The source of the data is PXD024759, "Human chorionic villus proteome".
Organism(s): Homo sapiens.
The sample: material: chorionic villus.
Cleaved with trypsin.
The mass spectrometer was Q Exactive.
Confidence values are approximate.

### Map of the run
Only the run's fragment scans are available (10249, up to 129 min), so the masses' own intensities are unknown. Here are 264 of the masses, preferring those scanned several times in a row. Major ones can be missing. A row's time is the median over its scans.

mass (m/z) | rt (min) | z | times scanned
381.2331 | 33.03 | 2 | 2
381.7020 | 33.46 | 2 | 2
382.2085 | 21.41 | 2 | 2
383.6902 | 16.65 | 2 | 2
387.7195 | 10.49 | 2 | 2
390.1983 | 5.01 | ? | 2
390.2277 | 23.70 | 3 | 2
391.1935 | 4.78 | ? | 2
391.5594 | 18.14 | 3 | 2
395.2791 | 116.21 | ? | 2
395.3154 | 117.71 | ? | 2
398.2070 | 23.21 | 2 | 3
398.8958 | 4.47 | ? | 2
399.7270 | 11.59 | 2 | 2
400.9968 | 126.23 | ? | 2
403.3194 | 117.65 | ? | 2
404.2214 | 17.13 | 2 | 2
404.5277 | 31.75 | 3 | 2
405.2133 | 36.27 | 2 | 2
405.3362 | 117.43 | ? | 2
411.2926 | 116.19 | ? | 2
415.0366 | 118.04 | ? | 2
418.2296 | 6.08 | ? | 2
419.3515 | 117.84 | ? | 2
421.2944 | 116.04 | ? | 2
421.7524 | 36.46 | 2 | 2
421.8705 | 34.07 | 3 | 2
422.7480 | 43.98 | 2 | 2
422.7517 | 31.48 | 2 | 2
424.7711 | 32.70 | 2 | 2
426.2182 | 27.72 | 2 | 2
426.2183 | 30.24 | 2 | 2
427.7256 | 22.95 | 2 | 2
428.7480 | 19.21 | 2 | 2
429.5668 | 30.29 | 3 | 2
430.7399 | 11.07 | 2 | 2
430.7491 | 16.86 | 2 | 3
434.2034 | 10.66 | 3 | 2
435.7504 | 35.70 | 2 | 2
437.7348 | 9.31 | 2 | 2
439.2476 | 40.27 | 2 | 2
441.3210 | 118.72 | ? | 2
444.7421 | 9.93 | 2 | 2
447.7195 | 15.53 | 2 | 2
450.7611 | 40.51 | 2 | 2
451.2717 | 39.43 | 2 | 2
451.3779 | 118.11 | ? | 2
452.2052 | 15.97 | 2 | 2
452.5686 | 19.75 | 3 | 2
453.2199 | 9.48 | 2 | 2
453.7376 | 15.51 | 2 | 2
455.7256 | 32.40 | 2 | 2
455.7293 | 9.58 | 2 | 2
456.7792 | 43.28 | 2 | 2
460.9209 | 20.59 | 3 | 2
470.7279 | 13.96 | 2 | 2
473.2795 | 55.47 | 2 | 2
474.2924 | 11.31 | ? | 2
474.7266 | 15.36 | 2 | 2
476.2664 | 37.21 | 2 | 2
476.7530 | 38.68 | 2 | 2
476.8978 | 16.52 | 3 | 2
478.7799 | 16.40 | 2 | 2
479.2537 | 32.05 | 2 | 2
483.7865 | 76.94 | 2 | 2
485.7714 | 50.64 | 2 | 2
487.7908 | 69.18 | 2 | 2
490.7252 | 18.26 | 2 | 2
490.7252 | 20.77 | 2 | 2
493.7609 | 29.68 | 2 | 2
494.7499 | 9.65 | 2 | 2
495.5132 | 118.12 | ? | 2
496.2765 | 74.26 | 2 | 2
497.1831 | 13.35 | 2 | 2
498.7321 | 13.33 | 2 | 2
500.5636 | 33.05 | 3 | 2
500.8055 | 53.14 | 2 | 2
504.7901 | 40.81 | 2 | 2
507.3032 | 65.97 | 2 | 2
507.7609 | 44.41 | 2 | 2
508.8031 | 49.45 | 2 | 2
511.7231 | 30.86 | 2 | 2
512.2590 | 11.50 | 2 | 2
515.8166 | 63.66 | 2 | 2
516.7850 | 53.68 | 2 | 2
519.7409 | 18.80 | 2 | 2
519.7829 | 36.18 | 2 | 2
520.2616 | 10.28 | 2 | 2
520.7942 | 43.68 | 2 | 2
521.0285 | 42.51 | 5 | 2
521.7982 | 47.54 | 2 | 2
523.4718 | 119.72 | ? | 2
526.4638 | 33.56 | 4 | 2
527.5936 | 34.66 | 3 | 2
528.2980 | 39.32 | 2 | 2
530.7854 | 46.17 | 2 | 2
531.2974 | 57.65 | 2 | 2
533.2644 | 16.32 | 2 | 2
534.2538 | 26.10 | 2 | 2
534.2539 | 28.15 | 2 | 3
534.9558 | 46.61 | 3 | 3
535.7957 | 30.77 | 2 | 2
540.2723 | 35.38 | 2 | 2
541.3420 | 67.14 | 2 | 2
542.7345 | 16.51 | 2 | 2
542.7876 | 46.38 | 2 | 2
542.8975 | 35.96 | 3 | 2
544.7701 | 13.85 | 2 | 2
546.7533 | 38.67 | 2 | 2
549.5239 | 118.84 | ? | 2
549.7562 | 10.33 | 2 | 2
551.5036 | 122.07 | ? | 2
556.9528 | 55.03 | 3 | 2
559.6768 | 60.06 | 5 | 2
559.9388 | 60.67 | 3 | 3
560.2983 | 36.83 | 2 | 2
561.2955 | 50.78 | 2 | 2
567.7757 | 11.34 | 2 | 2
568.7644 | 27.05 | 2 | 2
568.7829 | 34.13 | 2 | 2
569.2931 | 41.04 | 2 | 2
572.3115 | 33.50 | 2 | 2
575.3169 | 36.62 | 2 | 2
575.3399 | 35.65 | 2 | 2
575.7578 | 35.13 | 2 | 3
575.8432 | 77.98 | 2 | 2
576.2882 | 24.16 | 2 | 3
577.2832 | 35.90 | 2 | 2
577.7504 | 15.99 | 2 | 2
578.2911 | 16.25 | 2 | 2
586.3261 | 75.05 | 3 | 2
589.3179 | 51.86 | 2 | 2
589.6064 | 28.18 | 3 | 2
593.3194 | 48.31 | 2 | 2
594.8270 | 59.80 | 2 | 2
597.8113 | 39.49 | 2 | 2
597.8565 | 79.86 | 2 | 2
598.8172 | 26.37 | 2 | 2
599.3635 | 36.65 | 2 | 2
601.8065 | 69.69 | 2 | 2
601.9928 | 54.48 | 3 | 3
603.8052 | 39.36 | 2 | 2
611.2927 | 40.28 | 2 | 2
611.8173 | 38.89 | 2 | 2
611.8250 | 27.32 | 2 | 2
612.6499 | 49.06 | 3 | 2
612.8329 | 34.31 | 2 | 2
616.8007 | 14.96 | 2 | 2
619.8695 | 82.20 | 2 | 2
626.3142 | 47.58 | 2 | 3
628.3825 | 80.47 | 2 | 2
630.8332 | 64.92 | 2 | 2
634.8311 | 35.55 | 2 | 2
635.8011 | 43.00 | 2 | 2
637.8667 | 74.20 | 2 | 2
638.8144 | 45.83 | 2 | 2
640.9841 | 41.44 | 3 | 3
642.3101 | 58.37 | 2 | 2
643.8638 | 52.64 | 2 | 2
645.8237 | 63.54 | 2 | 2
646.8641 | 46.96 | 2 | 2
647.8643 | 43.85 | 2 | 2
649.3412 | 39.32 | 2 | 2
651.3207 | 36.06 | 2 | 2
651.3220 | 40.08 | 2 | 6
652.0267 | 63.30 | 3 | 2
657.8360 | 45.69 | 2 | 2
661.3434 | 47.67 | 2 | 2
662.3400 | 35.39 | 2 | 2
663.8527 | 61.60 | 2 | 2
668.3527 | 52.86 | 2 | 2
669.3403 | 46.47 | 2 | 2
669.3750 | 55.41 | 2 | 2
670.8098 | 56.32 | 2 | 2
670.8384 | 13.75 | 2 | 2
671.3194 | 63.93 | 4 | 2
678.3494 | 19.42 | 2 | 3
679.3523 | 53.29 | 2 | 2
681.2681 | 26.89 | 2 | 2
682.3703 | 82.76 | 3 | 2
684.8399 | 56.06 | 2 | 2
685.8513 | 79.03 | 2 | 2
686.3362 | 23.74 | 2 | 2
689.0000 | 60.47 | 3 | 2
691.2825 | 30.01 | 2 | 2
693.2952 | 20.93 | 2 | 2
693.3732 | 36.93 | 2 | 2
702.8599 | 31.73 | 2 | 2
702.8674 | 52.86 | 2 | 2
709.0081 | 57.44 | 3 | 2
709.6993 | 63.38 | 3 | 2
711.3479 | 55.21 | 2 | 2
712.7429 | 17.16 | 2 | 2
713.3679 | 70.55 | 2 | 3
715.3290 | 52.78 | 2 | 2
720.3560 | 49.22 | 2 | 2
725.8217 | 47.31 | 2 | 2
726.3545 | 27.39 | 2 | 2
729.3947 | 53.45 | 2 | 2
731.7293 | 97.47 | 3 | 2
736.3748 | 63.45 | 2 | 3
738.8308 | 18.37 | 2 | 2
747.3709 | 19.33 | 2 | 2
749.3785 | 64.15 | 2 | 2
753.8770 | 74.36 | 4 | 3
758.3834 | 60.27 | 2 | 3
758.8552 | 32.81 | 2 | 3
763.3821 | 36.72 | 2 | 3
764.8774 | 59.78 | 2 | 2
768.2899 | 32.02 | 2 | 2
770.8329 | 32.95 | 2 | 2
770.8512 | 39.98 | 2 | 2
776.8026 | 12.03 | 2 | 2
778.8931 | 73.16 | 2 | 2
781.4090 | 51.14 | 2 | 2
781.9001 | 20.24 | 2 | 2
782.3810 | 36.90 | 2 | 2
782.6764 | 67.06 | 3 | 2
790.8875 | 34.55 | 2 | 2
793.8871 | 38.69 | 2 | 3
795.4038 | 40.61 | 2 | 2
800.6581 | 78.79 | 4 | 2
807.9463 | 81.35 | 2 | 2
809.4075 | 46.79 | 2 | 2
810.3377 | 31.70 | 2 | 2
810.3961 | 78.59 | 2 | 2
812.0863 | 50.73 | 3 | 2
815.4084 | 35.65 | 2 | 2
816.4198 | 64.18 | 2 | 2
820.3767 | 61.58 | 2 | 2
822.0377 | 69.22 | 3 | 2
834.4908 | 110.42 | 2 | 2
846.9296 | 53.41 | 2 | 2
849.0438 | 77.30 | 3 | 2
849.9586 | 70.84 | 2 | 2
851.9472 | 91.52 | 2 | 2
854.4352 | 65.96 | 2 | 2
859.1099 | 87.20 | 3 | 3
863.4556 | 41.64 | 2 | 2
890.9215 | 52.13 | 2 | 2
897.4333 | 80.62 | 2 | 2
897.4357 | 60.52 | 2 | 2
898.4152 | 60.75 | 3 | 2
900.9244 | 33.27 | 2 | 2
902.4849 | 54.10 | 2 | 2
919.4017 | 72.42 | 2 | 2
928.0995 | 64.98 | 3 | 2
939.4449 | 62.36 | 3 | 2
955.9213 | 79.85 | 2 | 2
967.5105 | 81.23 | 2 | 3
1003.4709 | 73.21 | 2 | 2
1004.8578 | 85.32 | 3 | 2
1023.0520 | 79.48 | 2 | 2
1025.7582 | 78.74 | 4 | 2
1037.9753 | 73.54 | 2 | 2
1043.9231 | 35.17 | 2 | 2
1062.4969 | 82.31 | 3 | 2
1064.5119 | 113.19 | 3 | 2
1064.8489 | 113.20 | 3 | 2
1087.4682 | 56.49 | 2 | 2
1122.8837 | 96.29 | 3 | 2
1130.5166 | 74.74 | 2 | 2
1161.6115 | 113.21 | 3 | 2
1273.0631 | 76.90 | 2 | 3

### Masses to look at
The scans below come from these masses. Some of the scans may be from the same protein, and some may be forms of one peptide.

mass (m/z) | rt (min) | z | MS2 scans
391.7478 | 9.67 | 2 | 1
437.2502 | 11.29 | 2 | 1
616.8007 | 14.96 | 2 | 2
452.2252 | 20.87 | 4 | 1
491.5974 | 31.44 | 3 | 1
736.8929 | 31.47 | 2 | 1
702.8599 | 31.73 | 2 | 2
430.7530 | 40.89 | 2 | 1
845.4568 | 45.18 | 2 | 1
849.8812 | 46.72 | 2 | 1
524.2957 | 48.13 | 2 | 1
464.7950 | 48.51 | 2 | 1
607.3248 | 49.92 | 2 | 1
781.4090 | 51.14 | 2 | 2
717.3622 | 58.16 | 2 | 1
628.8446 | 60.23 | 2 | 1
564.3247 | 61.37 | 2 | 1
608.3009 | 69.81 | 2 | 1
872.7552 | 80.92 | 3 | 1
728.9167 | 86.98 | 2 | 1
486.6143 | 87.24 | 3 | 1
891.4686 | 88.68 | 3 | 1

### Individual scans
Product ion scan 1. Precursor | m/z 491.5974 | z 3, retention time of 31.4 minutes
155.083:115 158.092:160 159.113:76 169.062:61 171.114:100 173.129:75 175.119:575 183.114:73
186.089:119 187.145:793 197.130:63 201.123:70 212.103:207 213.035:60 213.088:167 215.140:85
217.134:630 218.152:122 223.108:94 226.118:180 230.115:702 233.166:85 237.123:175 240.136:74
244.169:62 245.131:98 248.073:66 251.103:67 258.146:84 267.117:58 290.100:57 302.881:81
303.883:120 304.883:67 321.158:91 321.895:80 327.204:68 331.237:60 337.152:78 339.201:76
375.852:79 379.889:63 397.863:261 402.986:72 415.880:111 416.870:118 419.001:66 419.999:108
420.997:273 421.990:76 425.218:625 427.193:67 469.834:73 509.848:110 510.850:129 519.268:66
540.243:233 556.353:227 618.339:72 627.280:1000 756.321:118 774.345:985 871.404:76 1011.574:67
Candidate sequences:
1) TLSC[Carbamidomethyl]PTKEPQIAK	0.90
Identified fragments: a2 (187.145) | y5 (556.353) | y2 (218.152) | b2 (215.140) | y2-NH3 (201.123) | y9 (1011.574) | b2-H2O (197.130) | y3 (331.237)

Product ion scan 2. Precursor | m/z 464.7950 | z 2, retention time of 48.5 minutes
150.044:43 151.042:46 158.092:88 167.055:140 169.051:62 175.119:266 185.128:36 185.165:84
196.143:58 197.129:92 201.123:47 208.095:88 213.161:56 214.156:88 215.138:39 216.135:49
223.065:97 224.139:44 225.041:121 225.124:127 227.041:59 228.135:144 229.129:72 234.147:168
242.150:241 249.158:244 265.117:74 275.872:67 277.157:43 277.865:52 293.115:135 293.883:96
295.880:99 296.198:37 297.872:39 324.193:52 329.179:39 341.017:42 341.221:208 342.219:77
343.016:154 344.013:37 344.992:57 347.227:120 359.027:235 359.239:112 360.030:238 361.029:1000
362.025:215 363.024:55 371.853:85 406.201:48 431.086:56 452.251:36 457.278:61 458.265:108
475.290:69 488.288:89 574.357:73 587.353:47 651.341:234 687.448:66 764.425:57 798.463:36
Candidate sequences:
1) LQLVQLSK	0.99
Identified fragments: b2 (242.150) | y2 (234.147) | b2-NH3 (225.124) | y3 (347.227) | y4-NH3 (458.265) | a2 (214.156) | y5 (574.357) | y4 (475.290) | y6 (687.448) | y4-H2O (457.278) | y2-H2O (216.135) | b2-H2O (224.139) | y7-NH3 (798.463)

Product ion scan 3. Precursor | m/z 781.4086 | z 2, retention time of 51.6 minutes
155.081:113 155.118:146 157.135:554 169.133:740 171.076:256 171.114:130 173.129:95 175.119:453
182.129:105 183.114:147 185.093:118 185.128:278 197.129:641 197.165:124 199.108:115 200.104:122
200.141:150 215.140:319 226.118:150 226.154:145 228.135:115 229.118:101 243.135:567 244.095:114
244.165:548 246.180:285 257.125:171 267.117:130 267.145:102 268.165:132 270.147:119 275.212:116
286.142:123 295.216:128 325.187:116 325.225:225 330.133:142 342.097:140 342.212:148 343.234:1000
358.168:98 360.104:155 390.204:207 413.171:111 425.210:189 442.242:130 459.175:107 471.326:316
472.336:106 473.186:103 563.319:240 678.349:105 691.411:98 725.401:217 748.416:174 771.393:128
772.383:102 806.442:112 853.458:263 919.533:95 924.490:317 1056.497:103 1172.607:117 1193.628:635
Candidate sequences:
1) KALEDDVIDGYPVK	0.90
Identified fragments: y3 (343.234) | y2 (246.180) | y5 (563.319) | y3-H2O (325.225) | b2 (200.141) | b2-NH3 (183.114) | b3-H2O (295.216) | b7 (771.393) | b2-H2O (182.129) | y6 (678.349)

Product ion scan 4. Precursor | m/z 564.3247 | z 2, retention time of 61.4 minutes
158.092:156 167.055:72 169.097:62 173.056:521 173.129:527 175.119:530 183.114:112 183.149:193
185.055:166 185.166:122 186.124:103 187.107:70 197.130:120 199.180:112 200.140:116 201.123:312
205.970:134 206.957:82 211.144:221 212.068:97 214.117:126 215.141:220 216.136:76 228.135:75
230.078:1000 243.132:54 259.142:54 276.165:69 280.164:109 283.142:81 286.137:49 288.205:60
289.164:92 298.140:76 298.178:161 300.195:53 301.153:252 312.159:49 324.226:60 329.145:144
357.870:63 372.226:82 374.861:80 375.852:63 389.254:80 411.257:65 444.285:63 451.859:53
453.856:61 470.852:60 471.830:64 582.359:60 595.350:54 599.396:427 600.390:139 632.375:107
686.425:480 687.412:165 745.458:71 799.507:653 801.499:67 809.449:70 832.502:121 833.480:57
Candidate sequences:
1) DGGVLSPILTR	0.99
Identified fragments: b3 (230.078) | y7 (799.507) | y1 (175.119) | internal-LS-CO (173.129) | b2 (173.056) | y6 (686.425) | y5 (599.396) | internal-LS (201.123) | a4 (301.153) | internal-PI (211.144) | internal-LT (215.141) | internal-PI-CO (183.149) | internal-LSP (298.178) | y1-NH3 (158.092) | b4 (329.145) | internal-LT-H2O (197.130) | internal-LS-H2O (183.114) | internal-LSP-H2O (280.164) | b3-H2O (212.068) | y3-NH3 (372.226) | y3 (389.254) | y2 (276.165) | y5-NH3 (582.359) | y2-NH3 (259.142) | y5²⁺ (300.195)

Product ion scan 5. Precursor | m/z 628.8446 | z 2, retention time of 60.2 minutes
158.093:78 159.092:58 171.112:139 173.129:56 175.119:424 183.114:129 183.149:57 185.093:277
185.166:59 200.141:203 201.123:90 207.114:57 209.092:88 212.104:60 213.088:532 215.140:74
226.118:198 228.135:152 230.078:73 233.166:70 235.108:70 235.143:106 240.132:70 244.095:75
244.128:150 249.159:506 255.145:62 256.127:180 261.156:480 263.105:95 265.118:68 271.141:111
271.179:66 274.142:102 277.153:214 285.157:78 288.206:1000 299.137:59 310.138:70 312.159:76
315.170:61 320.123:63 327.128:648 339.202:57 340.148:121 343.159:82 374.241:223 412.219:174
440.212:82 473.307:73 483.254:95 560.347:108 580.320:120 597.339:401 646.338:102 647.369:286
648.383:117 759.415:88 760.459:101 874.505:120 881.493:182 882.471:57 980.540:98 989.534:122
Candidate sequences:
1) GLPDNISSVLNK	0.99
Identified fragments: y2 (261.156) | y6 (647.369) | y3 (374.241) | y2-NH3 (244.128) | b2 (171.112) | y9 (989.534) | y8 (874.505) | y5 (560.347) | y7 (760.459) | y4 (473.307)

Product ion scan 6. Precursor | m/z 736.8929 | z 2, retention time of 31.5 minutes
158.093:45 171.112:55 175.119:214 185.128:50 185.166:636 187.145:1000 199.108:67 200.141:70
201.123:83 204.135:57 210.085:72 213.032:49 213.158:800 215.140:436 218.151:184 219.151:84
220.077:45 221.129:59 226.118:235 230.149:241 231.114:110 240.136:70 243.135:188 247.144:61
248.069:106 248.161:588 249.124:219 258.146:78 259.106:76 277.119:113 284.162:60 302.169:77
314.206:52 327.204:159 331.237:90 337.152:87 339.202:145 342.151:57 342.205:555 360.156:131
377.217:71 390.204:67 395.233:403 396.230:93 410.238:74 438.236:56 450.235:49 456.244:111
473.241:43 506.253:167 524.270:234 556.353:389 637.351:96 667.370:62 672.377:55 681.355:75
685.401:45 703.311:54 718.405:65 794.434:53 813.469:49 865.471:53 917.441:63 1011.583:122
Same neutral mass as scan 1, at another charge and at about the same time. Recurring here: scan 1's b2, y2, y3, y5 and y9.
Candidate sequences:
1) TLSC[Carbamidomethyl]PTKEPQIAK	0.99
Identified fragments: a2 (187.145) | b2 (215.140) | y5 (556.353) | y2 (218.151) | internal-PTK (327.204) | internal-PQI (339.202) | y9 (1011.583) | internal-PTKE (456.244) | y3 (331.237) | y2-NH3 (201.123) | b3 (302.169) | internal-PTKEPQ (681.355) | internal-PQIA (410.238) | y2-H2O (200.141) | b8 (917.441) | y6-H2O (667.370) | b3-H2O (284.162) | y3-NH3 (314.206) | y7 (813.469) | y6 (685.401)

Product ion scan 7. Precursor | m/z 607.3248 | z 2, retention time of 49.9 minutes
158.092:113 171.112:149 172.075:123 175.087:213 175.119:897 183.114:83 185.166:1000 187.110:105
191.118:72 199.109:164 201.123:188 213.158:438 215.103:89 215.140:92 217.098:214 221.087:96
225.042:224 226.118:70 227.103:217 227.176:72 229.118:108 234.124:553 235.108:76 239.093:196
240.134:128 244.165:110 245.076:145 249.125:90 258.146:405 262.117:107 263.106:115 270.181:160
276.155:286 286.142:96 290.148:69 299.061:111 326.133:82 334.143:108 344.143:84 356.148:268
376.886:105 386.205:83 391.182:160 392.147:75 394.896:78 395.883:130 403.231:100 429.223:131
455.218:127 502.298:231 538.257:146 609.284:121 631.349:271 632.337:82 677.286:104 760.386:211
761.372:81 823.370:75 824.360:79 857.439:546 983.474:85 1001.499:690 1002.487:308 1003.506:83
Candidate sequences:
1) VLGSPEEVLDR	0.99
Identified fragments: a2 (185.166) | y1 (175.119) | y9 (1001.499) | y7 (857.439) | b2 (213.158) | internal-LGS (258.146) | y5 (631.349) | internal-PEE (356.148) | y4 (502.298) | internal-PE (227.103) | y6 (760.386) | internal-EV-CO (201.123) | internal-PE-CO (199.109) | b3 (270.181) | internal-LG (171.112) | y7²⁺ (429.223) | internal-LGS-H2O (240.134) | internal-PEEV (455.218) | y1-NH3 (158.092) | internal-EV (229.118) | y3 (403.231) | y9-H2O (983.474) | y3-NH3 (386.205) | y2 (290.148)

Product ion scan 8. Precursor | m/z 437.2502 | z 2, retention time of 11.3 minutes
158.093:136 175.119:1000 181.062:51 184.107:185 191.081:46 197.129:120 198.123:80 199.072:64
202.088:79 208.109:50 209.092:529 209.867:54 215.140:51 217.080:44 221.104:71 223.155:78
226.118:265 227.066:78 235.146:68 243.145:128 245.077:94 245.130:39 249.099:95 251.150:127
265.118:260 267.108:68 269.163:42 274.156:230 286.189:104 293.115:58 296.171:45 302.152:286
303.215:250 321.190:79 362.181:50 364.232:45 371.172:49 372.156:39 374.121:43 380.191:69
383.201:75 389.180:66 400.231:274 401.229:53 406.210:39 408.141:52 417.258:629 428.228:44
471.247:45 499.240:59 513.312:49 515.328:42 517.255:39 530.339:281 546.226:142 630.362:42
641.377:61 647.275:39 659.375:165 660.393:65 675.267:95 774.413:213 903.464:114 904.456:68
Candidate sequences: none found

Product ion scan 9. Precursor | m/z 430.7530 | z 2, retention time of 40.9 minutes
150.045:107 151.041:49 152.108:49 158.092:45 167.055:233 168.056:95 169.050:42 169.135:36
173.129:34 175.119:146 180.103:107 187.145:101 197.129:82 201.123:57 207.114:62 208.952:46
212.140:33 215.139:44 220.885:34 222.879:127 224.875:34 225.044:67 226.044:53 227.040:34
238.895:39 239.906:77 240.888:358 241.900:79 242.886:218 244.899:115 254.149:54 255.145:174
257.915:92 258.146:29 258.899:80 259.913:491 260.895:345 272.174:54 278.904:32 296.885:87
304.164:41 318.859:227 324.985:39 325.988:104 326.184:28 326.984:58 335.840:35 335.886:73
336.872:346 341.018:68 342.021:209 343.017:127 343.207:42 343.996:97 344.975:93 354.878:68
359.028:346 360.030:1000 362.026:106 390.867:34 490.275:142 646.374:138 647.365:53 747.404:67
Candidate sequences:
1) LTGVFAPR	0.90
Identified fragments: y2-NH3 (255.145) | y1 (175.119) | y4 (490.275) | y6 (646.374) | a2 (187.145) | b2-H2O (197.129) | y7 (747.404) | y2 (272.174) | b3-H2O (254.149) | y1-NH3 (158.092) | b2 (215.139) | y3 (343.207) | y3-NH3 (326.184)

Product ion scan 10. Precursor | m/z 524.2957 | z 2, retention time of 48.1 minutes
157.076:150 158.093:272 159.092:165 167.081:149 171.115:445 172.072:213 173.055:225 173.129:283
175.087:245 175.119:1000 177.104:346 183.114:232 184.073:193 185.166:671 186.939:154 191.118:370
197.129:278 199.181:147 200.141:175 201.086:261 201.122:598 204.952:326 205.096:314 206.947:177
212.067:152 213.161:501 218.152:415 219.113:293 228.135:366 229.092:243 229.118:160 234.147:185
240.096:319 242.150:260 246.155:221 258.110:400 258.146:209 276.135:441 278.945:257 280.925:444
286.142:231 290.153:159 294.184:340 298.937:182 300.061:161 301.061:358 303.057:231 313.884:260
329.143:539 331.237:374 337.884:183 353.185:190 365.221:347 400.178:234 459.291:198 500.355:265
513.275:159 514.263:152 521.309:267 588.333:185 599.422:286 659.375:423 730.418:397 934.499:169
Candidate sequences:
1) IGFAAEQLAK	0.99
Identified fragments: y2-NH3 (201.122) | b2 (171.115) | y6 (659.375) | y2 (218.152) | y7 (730.418) | y3 (331.237) | y4 (459.291) | y5 (588.333) | y2-H2O (200.141) | y9 (934.499)

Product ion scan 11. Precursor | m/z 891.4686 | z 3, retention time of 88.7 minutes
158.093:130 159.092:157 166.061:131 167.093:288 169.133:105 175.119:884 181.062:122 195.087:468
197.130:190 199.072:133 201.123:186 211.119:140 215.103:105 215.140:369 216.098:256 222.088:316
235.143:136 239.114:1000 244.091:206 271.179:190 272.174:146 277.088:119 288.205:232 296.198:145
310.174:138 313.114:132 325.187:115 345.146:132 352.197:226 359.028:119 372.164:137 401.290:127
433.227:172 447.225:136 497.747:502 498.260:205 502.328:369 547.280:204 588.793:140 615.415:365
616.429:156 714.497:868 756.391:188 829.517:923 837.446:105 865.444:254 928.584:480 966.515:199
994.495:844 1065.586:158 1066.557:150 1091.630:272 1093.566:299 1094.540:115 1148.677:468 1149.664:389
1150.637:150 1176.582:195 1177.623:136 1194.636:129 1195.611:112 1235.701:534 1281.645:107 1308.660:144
Candidate sequences:
1) THLDRLEEVTNESGYVDVLTLLR	0.99
Identified fragments: b2 (239.114) | y7 (829.517) | y1 (175.119) | y6 (714.497) | b8 (994.495) | y11 (1235.701) | b8²⁺ (497.747) | y8 (928.584) | y10 (1148.677) | internal-LT (215.140) | y4 (502.328) | y5 (615.415) | b9 (1093.566) | y9 (1091.630) | internal-TN (216.098) | b7 (865.444) | y2 (288.205) | b3 (352.197) | internal-NE (244.091) | b9²⁺ (547.280) | b10-H2O (1176.582) | y2-NH3 (271.179) | internal-LT-H2O (197.130) | internal-VT (201.123) | b7²⁺ (433.227) | b11 (1308.660) | a2 (211.119) | b10-H2O²⁺ (588.793) | y1-NH3 (158.093) | y3 (401.290) | internal-VD (215.103)

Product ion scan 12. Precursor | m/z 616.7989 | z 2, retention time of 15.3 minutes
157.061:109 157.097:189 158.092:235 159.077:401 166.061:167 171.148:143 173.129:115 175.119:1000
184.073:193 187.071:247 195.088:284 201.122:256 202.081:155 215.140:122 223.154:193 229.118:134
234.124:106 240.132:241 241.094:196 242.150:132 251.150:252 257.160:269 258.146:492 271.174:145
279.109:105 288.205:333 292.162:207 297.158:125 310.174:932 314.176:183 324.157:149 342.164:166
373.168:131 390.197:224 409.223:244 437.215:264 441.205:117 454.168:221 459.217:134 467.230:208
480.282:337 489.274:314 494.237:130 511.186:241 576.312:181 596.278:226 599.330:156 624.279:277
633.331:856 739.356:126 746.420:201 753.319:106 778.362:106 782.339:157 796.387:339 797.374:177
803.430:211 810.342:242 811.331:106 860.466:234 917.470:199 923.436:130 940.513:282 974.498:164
Candidate sequences:
1) GEIHGGSN[Deamidated]GIYK	0.90
Identified fragments: y2 (310.174) | a2 (159.077) | y8 (796.387) | y4 (480.282) | b4 (437.215) | b2 (187.071) | a4 (409.223) | b9 (810.342) | y9²⁺ (467.230) | internal-GGS-H2O (184.073) | a9 (782.339) | internal-GGS (202.081) | b5 (494.237) | b10 (923.436) | y7 (739.356) | y8-H2O (778.362) | b8 (753.319)

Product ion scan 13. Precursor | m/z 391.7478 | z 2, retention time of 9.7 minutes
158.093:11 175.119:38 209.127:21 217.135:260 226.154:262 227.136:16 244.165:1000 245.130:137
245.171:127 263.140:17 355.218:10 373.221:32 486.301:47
Candidate sequences:
1) APKPTLR	0.90
Identified fragments: y4 (486.301) | y1 (175.119) | y1-NH3 (158.093)

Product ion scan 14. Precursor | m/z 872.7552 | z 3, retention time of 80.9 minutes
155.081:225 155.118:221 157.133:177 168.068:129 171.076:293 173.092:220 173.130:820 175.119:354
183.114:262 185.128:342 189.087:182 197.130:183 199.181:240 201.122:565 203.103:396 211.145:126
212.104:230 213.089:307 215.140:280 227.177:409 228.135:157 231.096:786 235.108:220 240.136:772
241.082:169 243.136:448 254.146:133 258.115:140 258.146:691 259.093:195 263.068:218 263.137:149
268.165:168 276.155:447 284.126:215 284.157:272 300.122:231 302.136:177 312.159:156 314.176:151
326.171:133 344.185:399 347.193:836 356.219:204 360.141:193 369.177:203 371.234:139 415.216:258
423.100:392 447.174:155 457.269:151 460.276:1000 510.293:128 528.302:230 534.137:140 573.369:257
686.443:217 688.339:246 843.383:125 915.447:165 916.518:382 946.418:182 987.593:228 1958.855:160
Candidate sequences:
1) ISTEEKLEEC[Carbamidomethyl]M[Oxidation]DFATELILAEK as its M+1 isotope	0.90
Identified fragments: y4 (460.276) | y3 (347.193) | a2 (173.130) | y2-H2O (258.146) | b2 (201.122) | y2 (276.155) | internal-C[Carbamidomethyl]M[Oxidation]D (423.100) | y8 (916.518) | b3-H2O (284.157) | b2-H2O (183.114) | internal-ATEL (415.216) | y5 (573.369) | b6 (688.339) | y6 (686.443) | internal-ELI (356.219) | internal-TEE (360.141) | internal-ATE (302.136) | internal-STEE (447.174) | y14²⁺ (843.383)

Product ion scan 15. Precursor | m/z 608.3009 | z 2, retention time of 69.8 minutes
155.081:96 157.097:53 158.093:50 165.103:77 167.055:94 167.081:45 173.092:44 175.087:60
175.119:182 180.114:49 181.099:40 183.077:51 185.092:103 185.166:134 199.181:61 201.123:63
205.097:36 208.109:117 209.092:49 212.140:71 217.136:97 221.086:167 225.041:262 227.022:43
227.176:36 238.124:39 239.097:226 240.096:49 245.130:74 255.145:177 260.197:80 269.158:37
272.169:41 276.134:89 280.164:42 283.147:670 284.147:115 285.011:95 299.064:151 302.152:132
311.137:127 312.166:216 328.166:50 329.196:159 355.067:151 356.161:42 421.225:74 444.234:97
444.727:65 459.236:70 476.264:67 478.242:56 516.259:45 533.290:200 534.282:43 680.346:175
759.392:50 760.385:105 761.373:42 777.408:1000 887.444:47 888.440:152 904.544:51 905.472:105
Candidate sequences:
1) YFQPFGFGPR	0.99
Identified fragments: y7 (777.408) | a2 (283.147) | y3-NH3 (312.166) | y5 (533.290) | y1 (175.119) | y2-NH3 (255.145) | y6 (680.346) | y3 (329.196) | y8-NH3 (888.440) | internal-PFG (302.152) | b2 (311.137) | y7-NH3 (760.385) | y8 (905.472) | internal-PF-CO (217.136) | internal-GP (155.081) | internal-FQ (276.134) | internal-PF (245.130) | y4-NH3 (459.236) | y4 (476.264) | y8-NH3²⁺ (444.727) | y1-NH3 (158.093) | y5-NH3 (516.259) | y2 (272.169) | internal-FG (205.097)

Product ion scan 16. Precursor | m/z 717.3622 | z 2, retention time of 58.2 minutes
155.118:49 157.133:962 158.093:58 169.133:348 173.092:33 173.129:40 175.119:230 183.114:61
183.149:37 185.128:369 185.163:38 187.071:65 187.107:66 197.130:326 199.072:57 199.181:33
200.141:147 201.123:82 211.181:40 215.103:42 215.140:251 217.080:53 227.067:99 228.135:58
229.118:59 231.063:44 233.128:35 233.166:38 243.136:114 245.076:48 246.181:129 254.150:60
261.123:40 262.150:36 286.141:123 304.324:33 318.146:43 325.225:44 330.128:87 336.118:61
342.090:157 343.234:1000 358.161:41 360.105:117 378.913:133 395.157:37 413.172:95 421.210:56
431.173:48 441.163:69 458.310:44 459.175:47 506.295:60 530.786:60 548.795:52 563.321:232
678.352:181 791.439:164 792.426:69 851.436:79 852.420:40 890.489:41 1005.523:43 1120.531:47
Against scan 3, this peptide measures about 128.09 Da lighter. Recurring here: scan 3's y2, y3, y5 and y6.
Candidate sequences:
1) ALEDDVIDGYPVK	0.99
Identified fragments: y3 (343.234) | a2 (157.133) | b2 (185.128) | internal-PV-CO (169.133) | internal-PV (197.130) | internal-LE-CO (215.140) | y5 (563.321) | y6 (678.352) | y7 (791.439) | y2 (246.181) | internal-IDG (286.141) | internal-EDD (360.105) | internal-LE (243.136) | internal-ED-H2O (227.067) | internal-DDV (330.128) | internal-ID-CO (201.123) | internal-DV-CO (187.107) | internal-DGY (336.118) | y4 (506.295) | internal-ID (229.118) | internal-ED-CO (217.080) | internal-ED (245.076) | y10 (1120.531) | internal-EDDV (459.175) | internal-DD (231.063) | y3-H2O (325.225) | y9 (1005.523) | internal-GYP (318.146) | internal-DV (215.103) | y8 (890.489) | internal-LED (358.161) | internal-YP (261.123) | internal-YP-CO (233.128)

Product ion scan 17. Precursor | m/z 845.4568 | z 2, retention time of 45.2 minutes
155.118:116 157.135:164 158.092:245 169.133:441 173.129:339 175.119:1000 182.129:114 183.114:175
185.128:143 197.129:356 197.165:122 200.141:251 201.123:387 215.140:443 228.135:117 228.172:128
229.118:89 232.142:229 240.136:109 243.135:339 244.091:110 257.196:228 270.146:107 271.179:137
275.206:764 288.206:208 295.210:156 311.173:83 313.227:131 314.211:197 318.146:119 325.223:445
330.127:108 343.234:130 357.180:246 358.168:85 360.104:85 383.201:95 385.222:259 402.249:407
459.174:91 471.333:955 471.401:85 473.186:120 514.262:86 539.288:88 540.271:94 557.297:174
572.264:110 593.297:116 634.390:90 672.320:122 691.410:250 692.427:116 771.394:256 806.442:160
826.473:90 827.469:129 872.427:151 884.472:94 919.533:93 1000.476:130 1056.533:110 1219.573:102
Against scan 3, this peptide measures about 128.10 Da heavier. Recurring here: scan 3's b2 and b7. Moved by the same mass: scan 3's y3 to 471.333 (y4 here), y5 to 691.410 (y6 here), y6 to 806.442 (y7 here).
Candidate sequences:
1) KALEDDVIDGYPVKK	0.99
Identified fragments: y4 (471.333) | y2 (275.206) | internal-PVK (325.223) | b7 (771.394) | b2 (200.141) | y6 (691.410) | b2-NH3 (183.114) | b5 (557.297) | y7 (806.442) | b3-H2O (295.210) | b3 (313.227) | b6 (672.320) | internal-GYP (318.146) | b2-H2O (182.129) | b10 (1056.533) | b11 (1219.573) | b8 (884.472) | b5-NH3 (540.271) | y8 (919.533) | internal-EDDV (459.174) | y5 (634.390) | b5-H2O (539.288) | internal-EDD (360.104)

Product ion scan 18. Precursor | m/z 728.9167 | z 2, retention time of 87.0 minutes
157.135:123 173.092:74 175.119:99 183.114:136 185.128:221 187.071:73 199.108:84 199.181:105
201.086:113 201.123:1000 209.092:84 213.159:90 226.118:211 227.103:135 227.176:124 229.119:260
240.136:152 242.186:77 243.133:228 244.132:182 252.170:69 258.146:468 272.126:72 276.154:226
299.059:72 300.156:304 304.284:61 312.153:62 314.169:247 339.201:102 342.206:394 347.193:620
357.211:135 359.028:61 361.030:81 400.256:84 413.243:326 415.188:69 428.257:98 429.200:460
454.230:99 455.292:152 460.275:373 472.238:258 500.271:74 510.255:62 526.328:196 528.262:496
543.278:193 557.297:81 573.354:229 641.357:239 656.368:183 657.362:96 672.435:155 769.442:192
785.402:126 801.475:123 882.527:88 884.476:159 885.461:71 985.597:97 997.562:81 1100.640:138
Candidate sequences:
1) DLKDAIEVLIAEK	0.99
Identified fragments: a2 (201.123) | y3 (347.193) | y2-H2O (258.146) | internal-DAIE (429.200) | internal-IEV (342.206) | y4 (460.275) | internal-AIEV (413.243) | internal-DAI (300.156) | b2 (229.119) | b4 (472.238) | internal-AIE (314.169) | y5 (573.354) | internal-IE (243.133) | y2 (276.154) | internal-AI (185.128) | b5 (543.278) | b6 (656.368) | internal-KD (244.132) | b8 (884.476) | y6 (672.435) | y10 (1100.640) | b3 (357.211) | b7 (785.402) | internal-LI (227.176) | internal-AI-CO (157.135) | y7 (801.475) | internal-AE (201.086) | internal-LI-CO (199.181) | b3-H2O (339.201) | b4-H2O (454.230) | y9 (985.597) | internal-VL (213.159) | b9 (997.562) | internal-LK (242.186) | internal-AE-CO (173.092) | internal-DA (187.071)

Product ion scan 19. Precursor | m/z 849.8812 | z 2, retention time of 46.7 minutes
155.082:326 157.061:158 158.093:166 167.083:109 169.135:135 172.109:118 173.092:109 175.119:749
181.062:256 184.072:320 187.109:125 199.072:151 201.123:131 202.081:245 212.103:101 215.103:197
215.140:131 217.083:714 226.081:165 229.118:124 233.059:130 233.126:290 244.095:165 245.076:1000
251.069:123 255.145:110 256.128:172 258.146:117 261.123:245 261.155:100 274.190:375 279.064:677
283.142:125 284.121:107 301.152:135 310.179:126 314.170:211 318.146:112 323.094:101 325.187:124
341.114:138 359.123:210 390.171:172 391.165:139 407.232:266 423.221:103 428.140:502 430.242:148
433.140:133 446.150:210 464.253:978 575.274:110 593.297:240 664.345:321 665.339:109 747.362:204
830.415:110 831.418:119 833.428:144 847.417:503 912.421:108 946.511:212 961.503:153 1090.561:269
Candidate sequences:
1) DENSVELTM[Oxidation]AEGPYK	0.99
Identified fragments: b2 (245.076) | y4 (464.253) | a2 (217.083) | b4-H2O (428.140) | y3 (407.232) | y5 (593.297) | b4 (446.150) | b3 (359.123) | y9-CH4SO (961.503) | b3-H2O (341.114) | internal-NSV (301.152) | y2 (310.179) | internal-NSV-H2O (283.142) | internal-GPY (318.146) | y8 (912.421)

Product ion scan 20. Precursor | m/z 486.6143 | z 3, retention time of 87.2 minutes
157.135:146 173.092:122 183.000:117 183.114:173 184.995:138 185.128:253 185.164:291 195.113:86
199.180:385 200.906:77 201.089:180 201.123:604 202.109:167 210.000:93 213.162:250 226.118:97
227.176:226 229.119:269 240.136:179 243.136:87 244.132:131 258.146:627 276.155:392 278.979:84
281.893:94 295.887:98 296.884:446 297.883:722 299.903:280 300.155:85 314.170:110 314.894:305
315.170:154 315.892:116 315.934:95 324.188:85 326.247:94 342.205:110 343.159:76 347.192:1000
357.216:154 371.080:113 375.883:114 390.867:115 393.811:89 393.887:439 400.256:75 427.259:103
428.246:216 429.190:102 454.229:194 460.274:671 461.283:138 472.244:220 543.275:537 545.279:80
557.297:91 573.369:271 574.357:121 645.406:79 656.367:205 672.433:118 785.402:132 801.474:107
Candidate sequences:
1) DLKDAIEVLIAEK as its M+1 isotope	0.99
Identified fragments: y3 (347.192) | y4 (460.274) | y2-H2O (258.146) | a2 (201.123) | b5 (543.275) | y2 (276.155) | internal-LI-CO (199.180) | internal-VL-CO (185.164) | y5 (573.369) | b2 (229.119) | internal-AI (185.128) | internal-VL (213.162) | internal-LI (227.176) | b4 (472.244) | b6 (656.367) | b4-H2O (454.229) | internal-AE (201.089) | b3 (357.216) | internal-AI-CO (157.135) | b7 (785.402) | internal-KD (244.132) | internal-AE-CO (173.092) | y6 (672.433) | internal-AIE (314.170) | internal-IEV (342.205) | y7 (801.474) | internal-LIAE (427.259) | internal-VLI (326.247) | internal-IE (243.136) | internal-DAI (300.155)

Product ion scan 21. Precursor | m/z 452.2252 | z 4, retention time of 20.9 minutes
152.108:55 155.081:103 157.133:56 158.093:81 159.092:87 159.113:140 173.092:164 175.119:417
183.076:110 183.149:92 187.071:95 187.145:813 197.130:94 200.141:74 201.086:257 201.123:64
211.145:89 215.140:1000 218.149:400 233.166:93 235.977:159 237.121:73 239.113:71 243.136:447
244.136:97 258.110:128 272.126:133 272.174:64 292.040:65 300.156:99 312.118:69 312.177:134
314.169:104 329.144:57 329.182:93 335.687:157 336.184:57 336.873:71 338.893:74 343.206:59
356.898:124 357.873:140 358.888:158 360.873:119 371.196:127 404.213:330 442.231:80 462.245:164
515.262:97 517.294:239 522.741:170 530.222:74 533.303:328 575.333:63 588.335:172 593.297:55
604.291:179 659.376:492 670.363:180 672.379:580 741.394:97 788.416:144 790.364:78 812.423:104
Candidate sequences:
1) [Acetyl]-AGGGAGDPGLGAAAAPAPETR	0.90
Identified fragments: y1 (175.119) | y6 (670.363) | y7²⁺ (371.196) | y8 (812.423) | y7 (741.394) | y1-NH3 (158.093) | y9²⁺ (442.231)
Probable second peptide in the scan: LEAALGEAK/2 at m/z 451.25, with y2 (218.149) | b2 (243.136) | b3 (314.169) | y4 (404.213) | y5 (517.294) | y6 (588.335) | y8 (788.416)

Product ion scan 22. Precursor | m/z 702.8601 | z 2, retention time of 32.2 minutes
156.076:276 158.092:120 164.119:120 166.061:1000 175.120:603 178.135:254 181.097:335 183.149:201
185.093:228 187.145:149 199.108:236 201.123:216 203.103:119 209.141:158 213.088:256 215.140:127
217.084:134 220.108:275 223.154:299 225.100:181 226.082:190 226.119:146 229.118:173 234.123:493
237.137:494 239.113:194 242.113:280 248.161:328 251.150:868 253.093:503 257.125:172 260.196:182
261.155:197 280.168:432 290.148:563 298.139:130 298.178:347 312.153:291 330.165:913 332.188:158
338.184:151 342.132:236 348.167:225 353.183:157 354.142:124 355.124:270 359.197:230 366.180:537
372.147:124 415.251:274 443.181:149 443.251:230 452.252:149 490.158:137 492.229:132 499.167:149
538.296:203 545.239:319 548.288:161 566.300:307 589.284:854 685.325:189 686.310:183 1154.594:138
Candidate sequences:
1) IHDLSLHPDETK	0.99
Identified fragments: b2 (251.150) | y5 (589.284) | b3 (366.180) | y2 (248.161) | b5 (566.300) | a2 (223.154) | internal-PDE (342.132) | y3-H2O (359.197) | b3-H2O (348.167) | a5 (538.296) | b5-H2O (548.288) | a3 (338.184) | internal-PDET (443.181) | y4 (492.229)

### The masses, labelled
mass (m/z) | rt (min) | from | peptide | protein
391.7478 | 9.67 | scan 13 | APKPTLR | HSD17B1
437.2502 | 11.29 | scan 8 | unknown | -
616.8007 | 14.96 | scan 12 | GEIHGGSN[Deamidated]GIYK | STS
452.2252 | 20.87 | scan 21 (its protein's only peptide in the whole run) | [Acetyl]-AGGGAGDPGLGAAAAPAPETR | RAB32 (rests on one peptide)
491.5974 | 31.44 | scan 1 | TLSC[Carbamidomethyl]PTKEPQIAK | POGLUT3
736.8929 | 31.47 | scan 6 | TLSC[Carbamidomethyl]PTKEPQIAK | POGLUT3
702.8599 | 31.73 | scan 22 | IHDLSLHPDETK | CYP19A1
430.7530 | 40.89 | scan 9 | LTGVFAPR | RPS4X (or a close relative)
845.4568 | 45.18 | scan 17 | KALEDDVIDGYPVKK | CYP19A1
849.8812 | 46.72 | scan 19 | DENSVELTM[Oxidation]AEGPYK | GANAB
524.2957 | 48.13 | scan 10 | IGFAAEQLAK | TUSC3
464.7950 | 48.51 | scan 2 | LQLVQLSK | POGLUT3
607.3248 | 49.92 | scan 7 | VLGSPEEVLDR | HSD17B1
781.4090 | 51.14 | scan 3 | KALEDDVIDGYPVK | CYP19A1
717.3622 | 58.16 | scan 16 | ALEDDVIDGYPVK | CYP19A1
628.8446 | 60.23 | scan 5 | GLPDNISSVLNK | UGP2
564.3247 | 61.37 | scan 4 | DGGVLSPILTR | MEST
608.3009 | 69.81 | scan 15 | YFQPFGFGPR | CYP19A1
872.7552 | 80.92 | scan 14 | ISTEEKLEEC[Carbamidomethyl]M[Oxidation]DFATELILAEK as its M+1 isotope | CYP19A1
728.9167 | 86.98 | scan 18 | DLKDAIEVLIAEK | CYP19A1
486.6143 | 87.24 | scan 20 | DLKDAIEVLIAEK as its M+1 isotope | CYP19A1
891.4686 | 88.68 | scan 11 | THLDRLEEVTNESGYVDVLTLLR | CYP19A1

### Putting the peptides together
- Scans 1, 2 and 6: 2 peptides of Protein O-glucosyltransferase 3 (POGLUT3, Q7Z4H8). These scans cover residues 153-165 and 323-330 of its 507 residues.
- Scans 3, 11, 14, 15, 16, 17, 18, 20 and 22: 8 peptides of Aromatase (CYP19A1, P11511). These scans cover residues 170-192, 250-262, 266-287, 376-390, 426-435 and 474-485 of its 503 residues.
- Scans 7 and 13: 2 peptides of 17-beta-hydroxysteroid dehydrogenase type 1 (HSD17B1, P14061). These scans cover residues 197-207 and 247-253 of its 328 residues.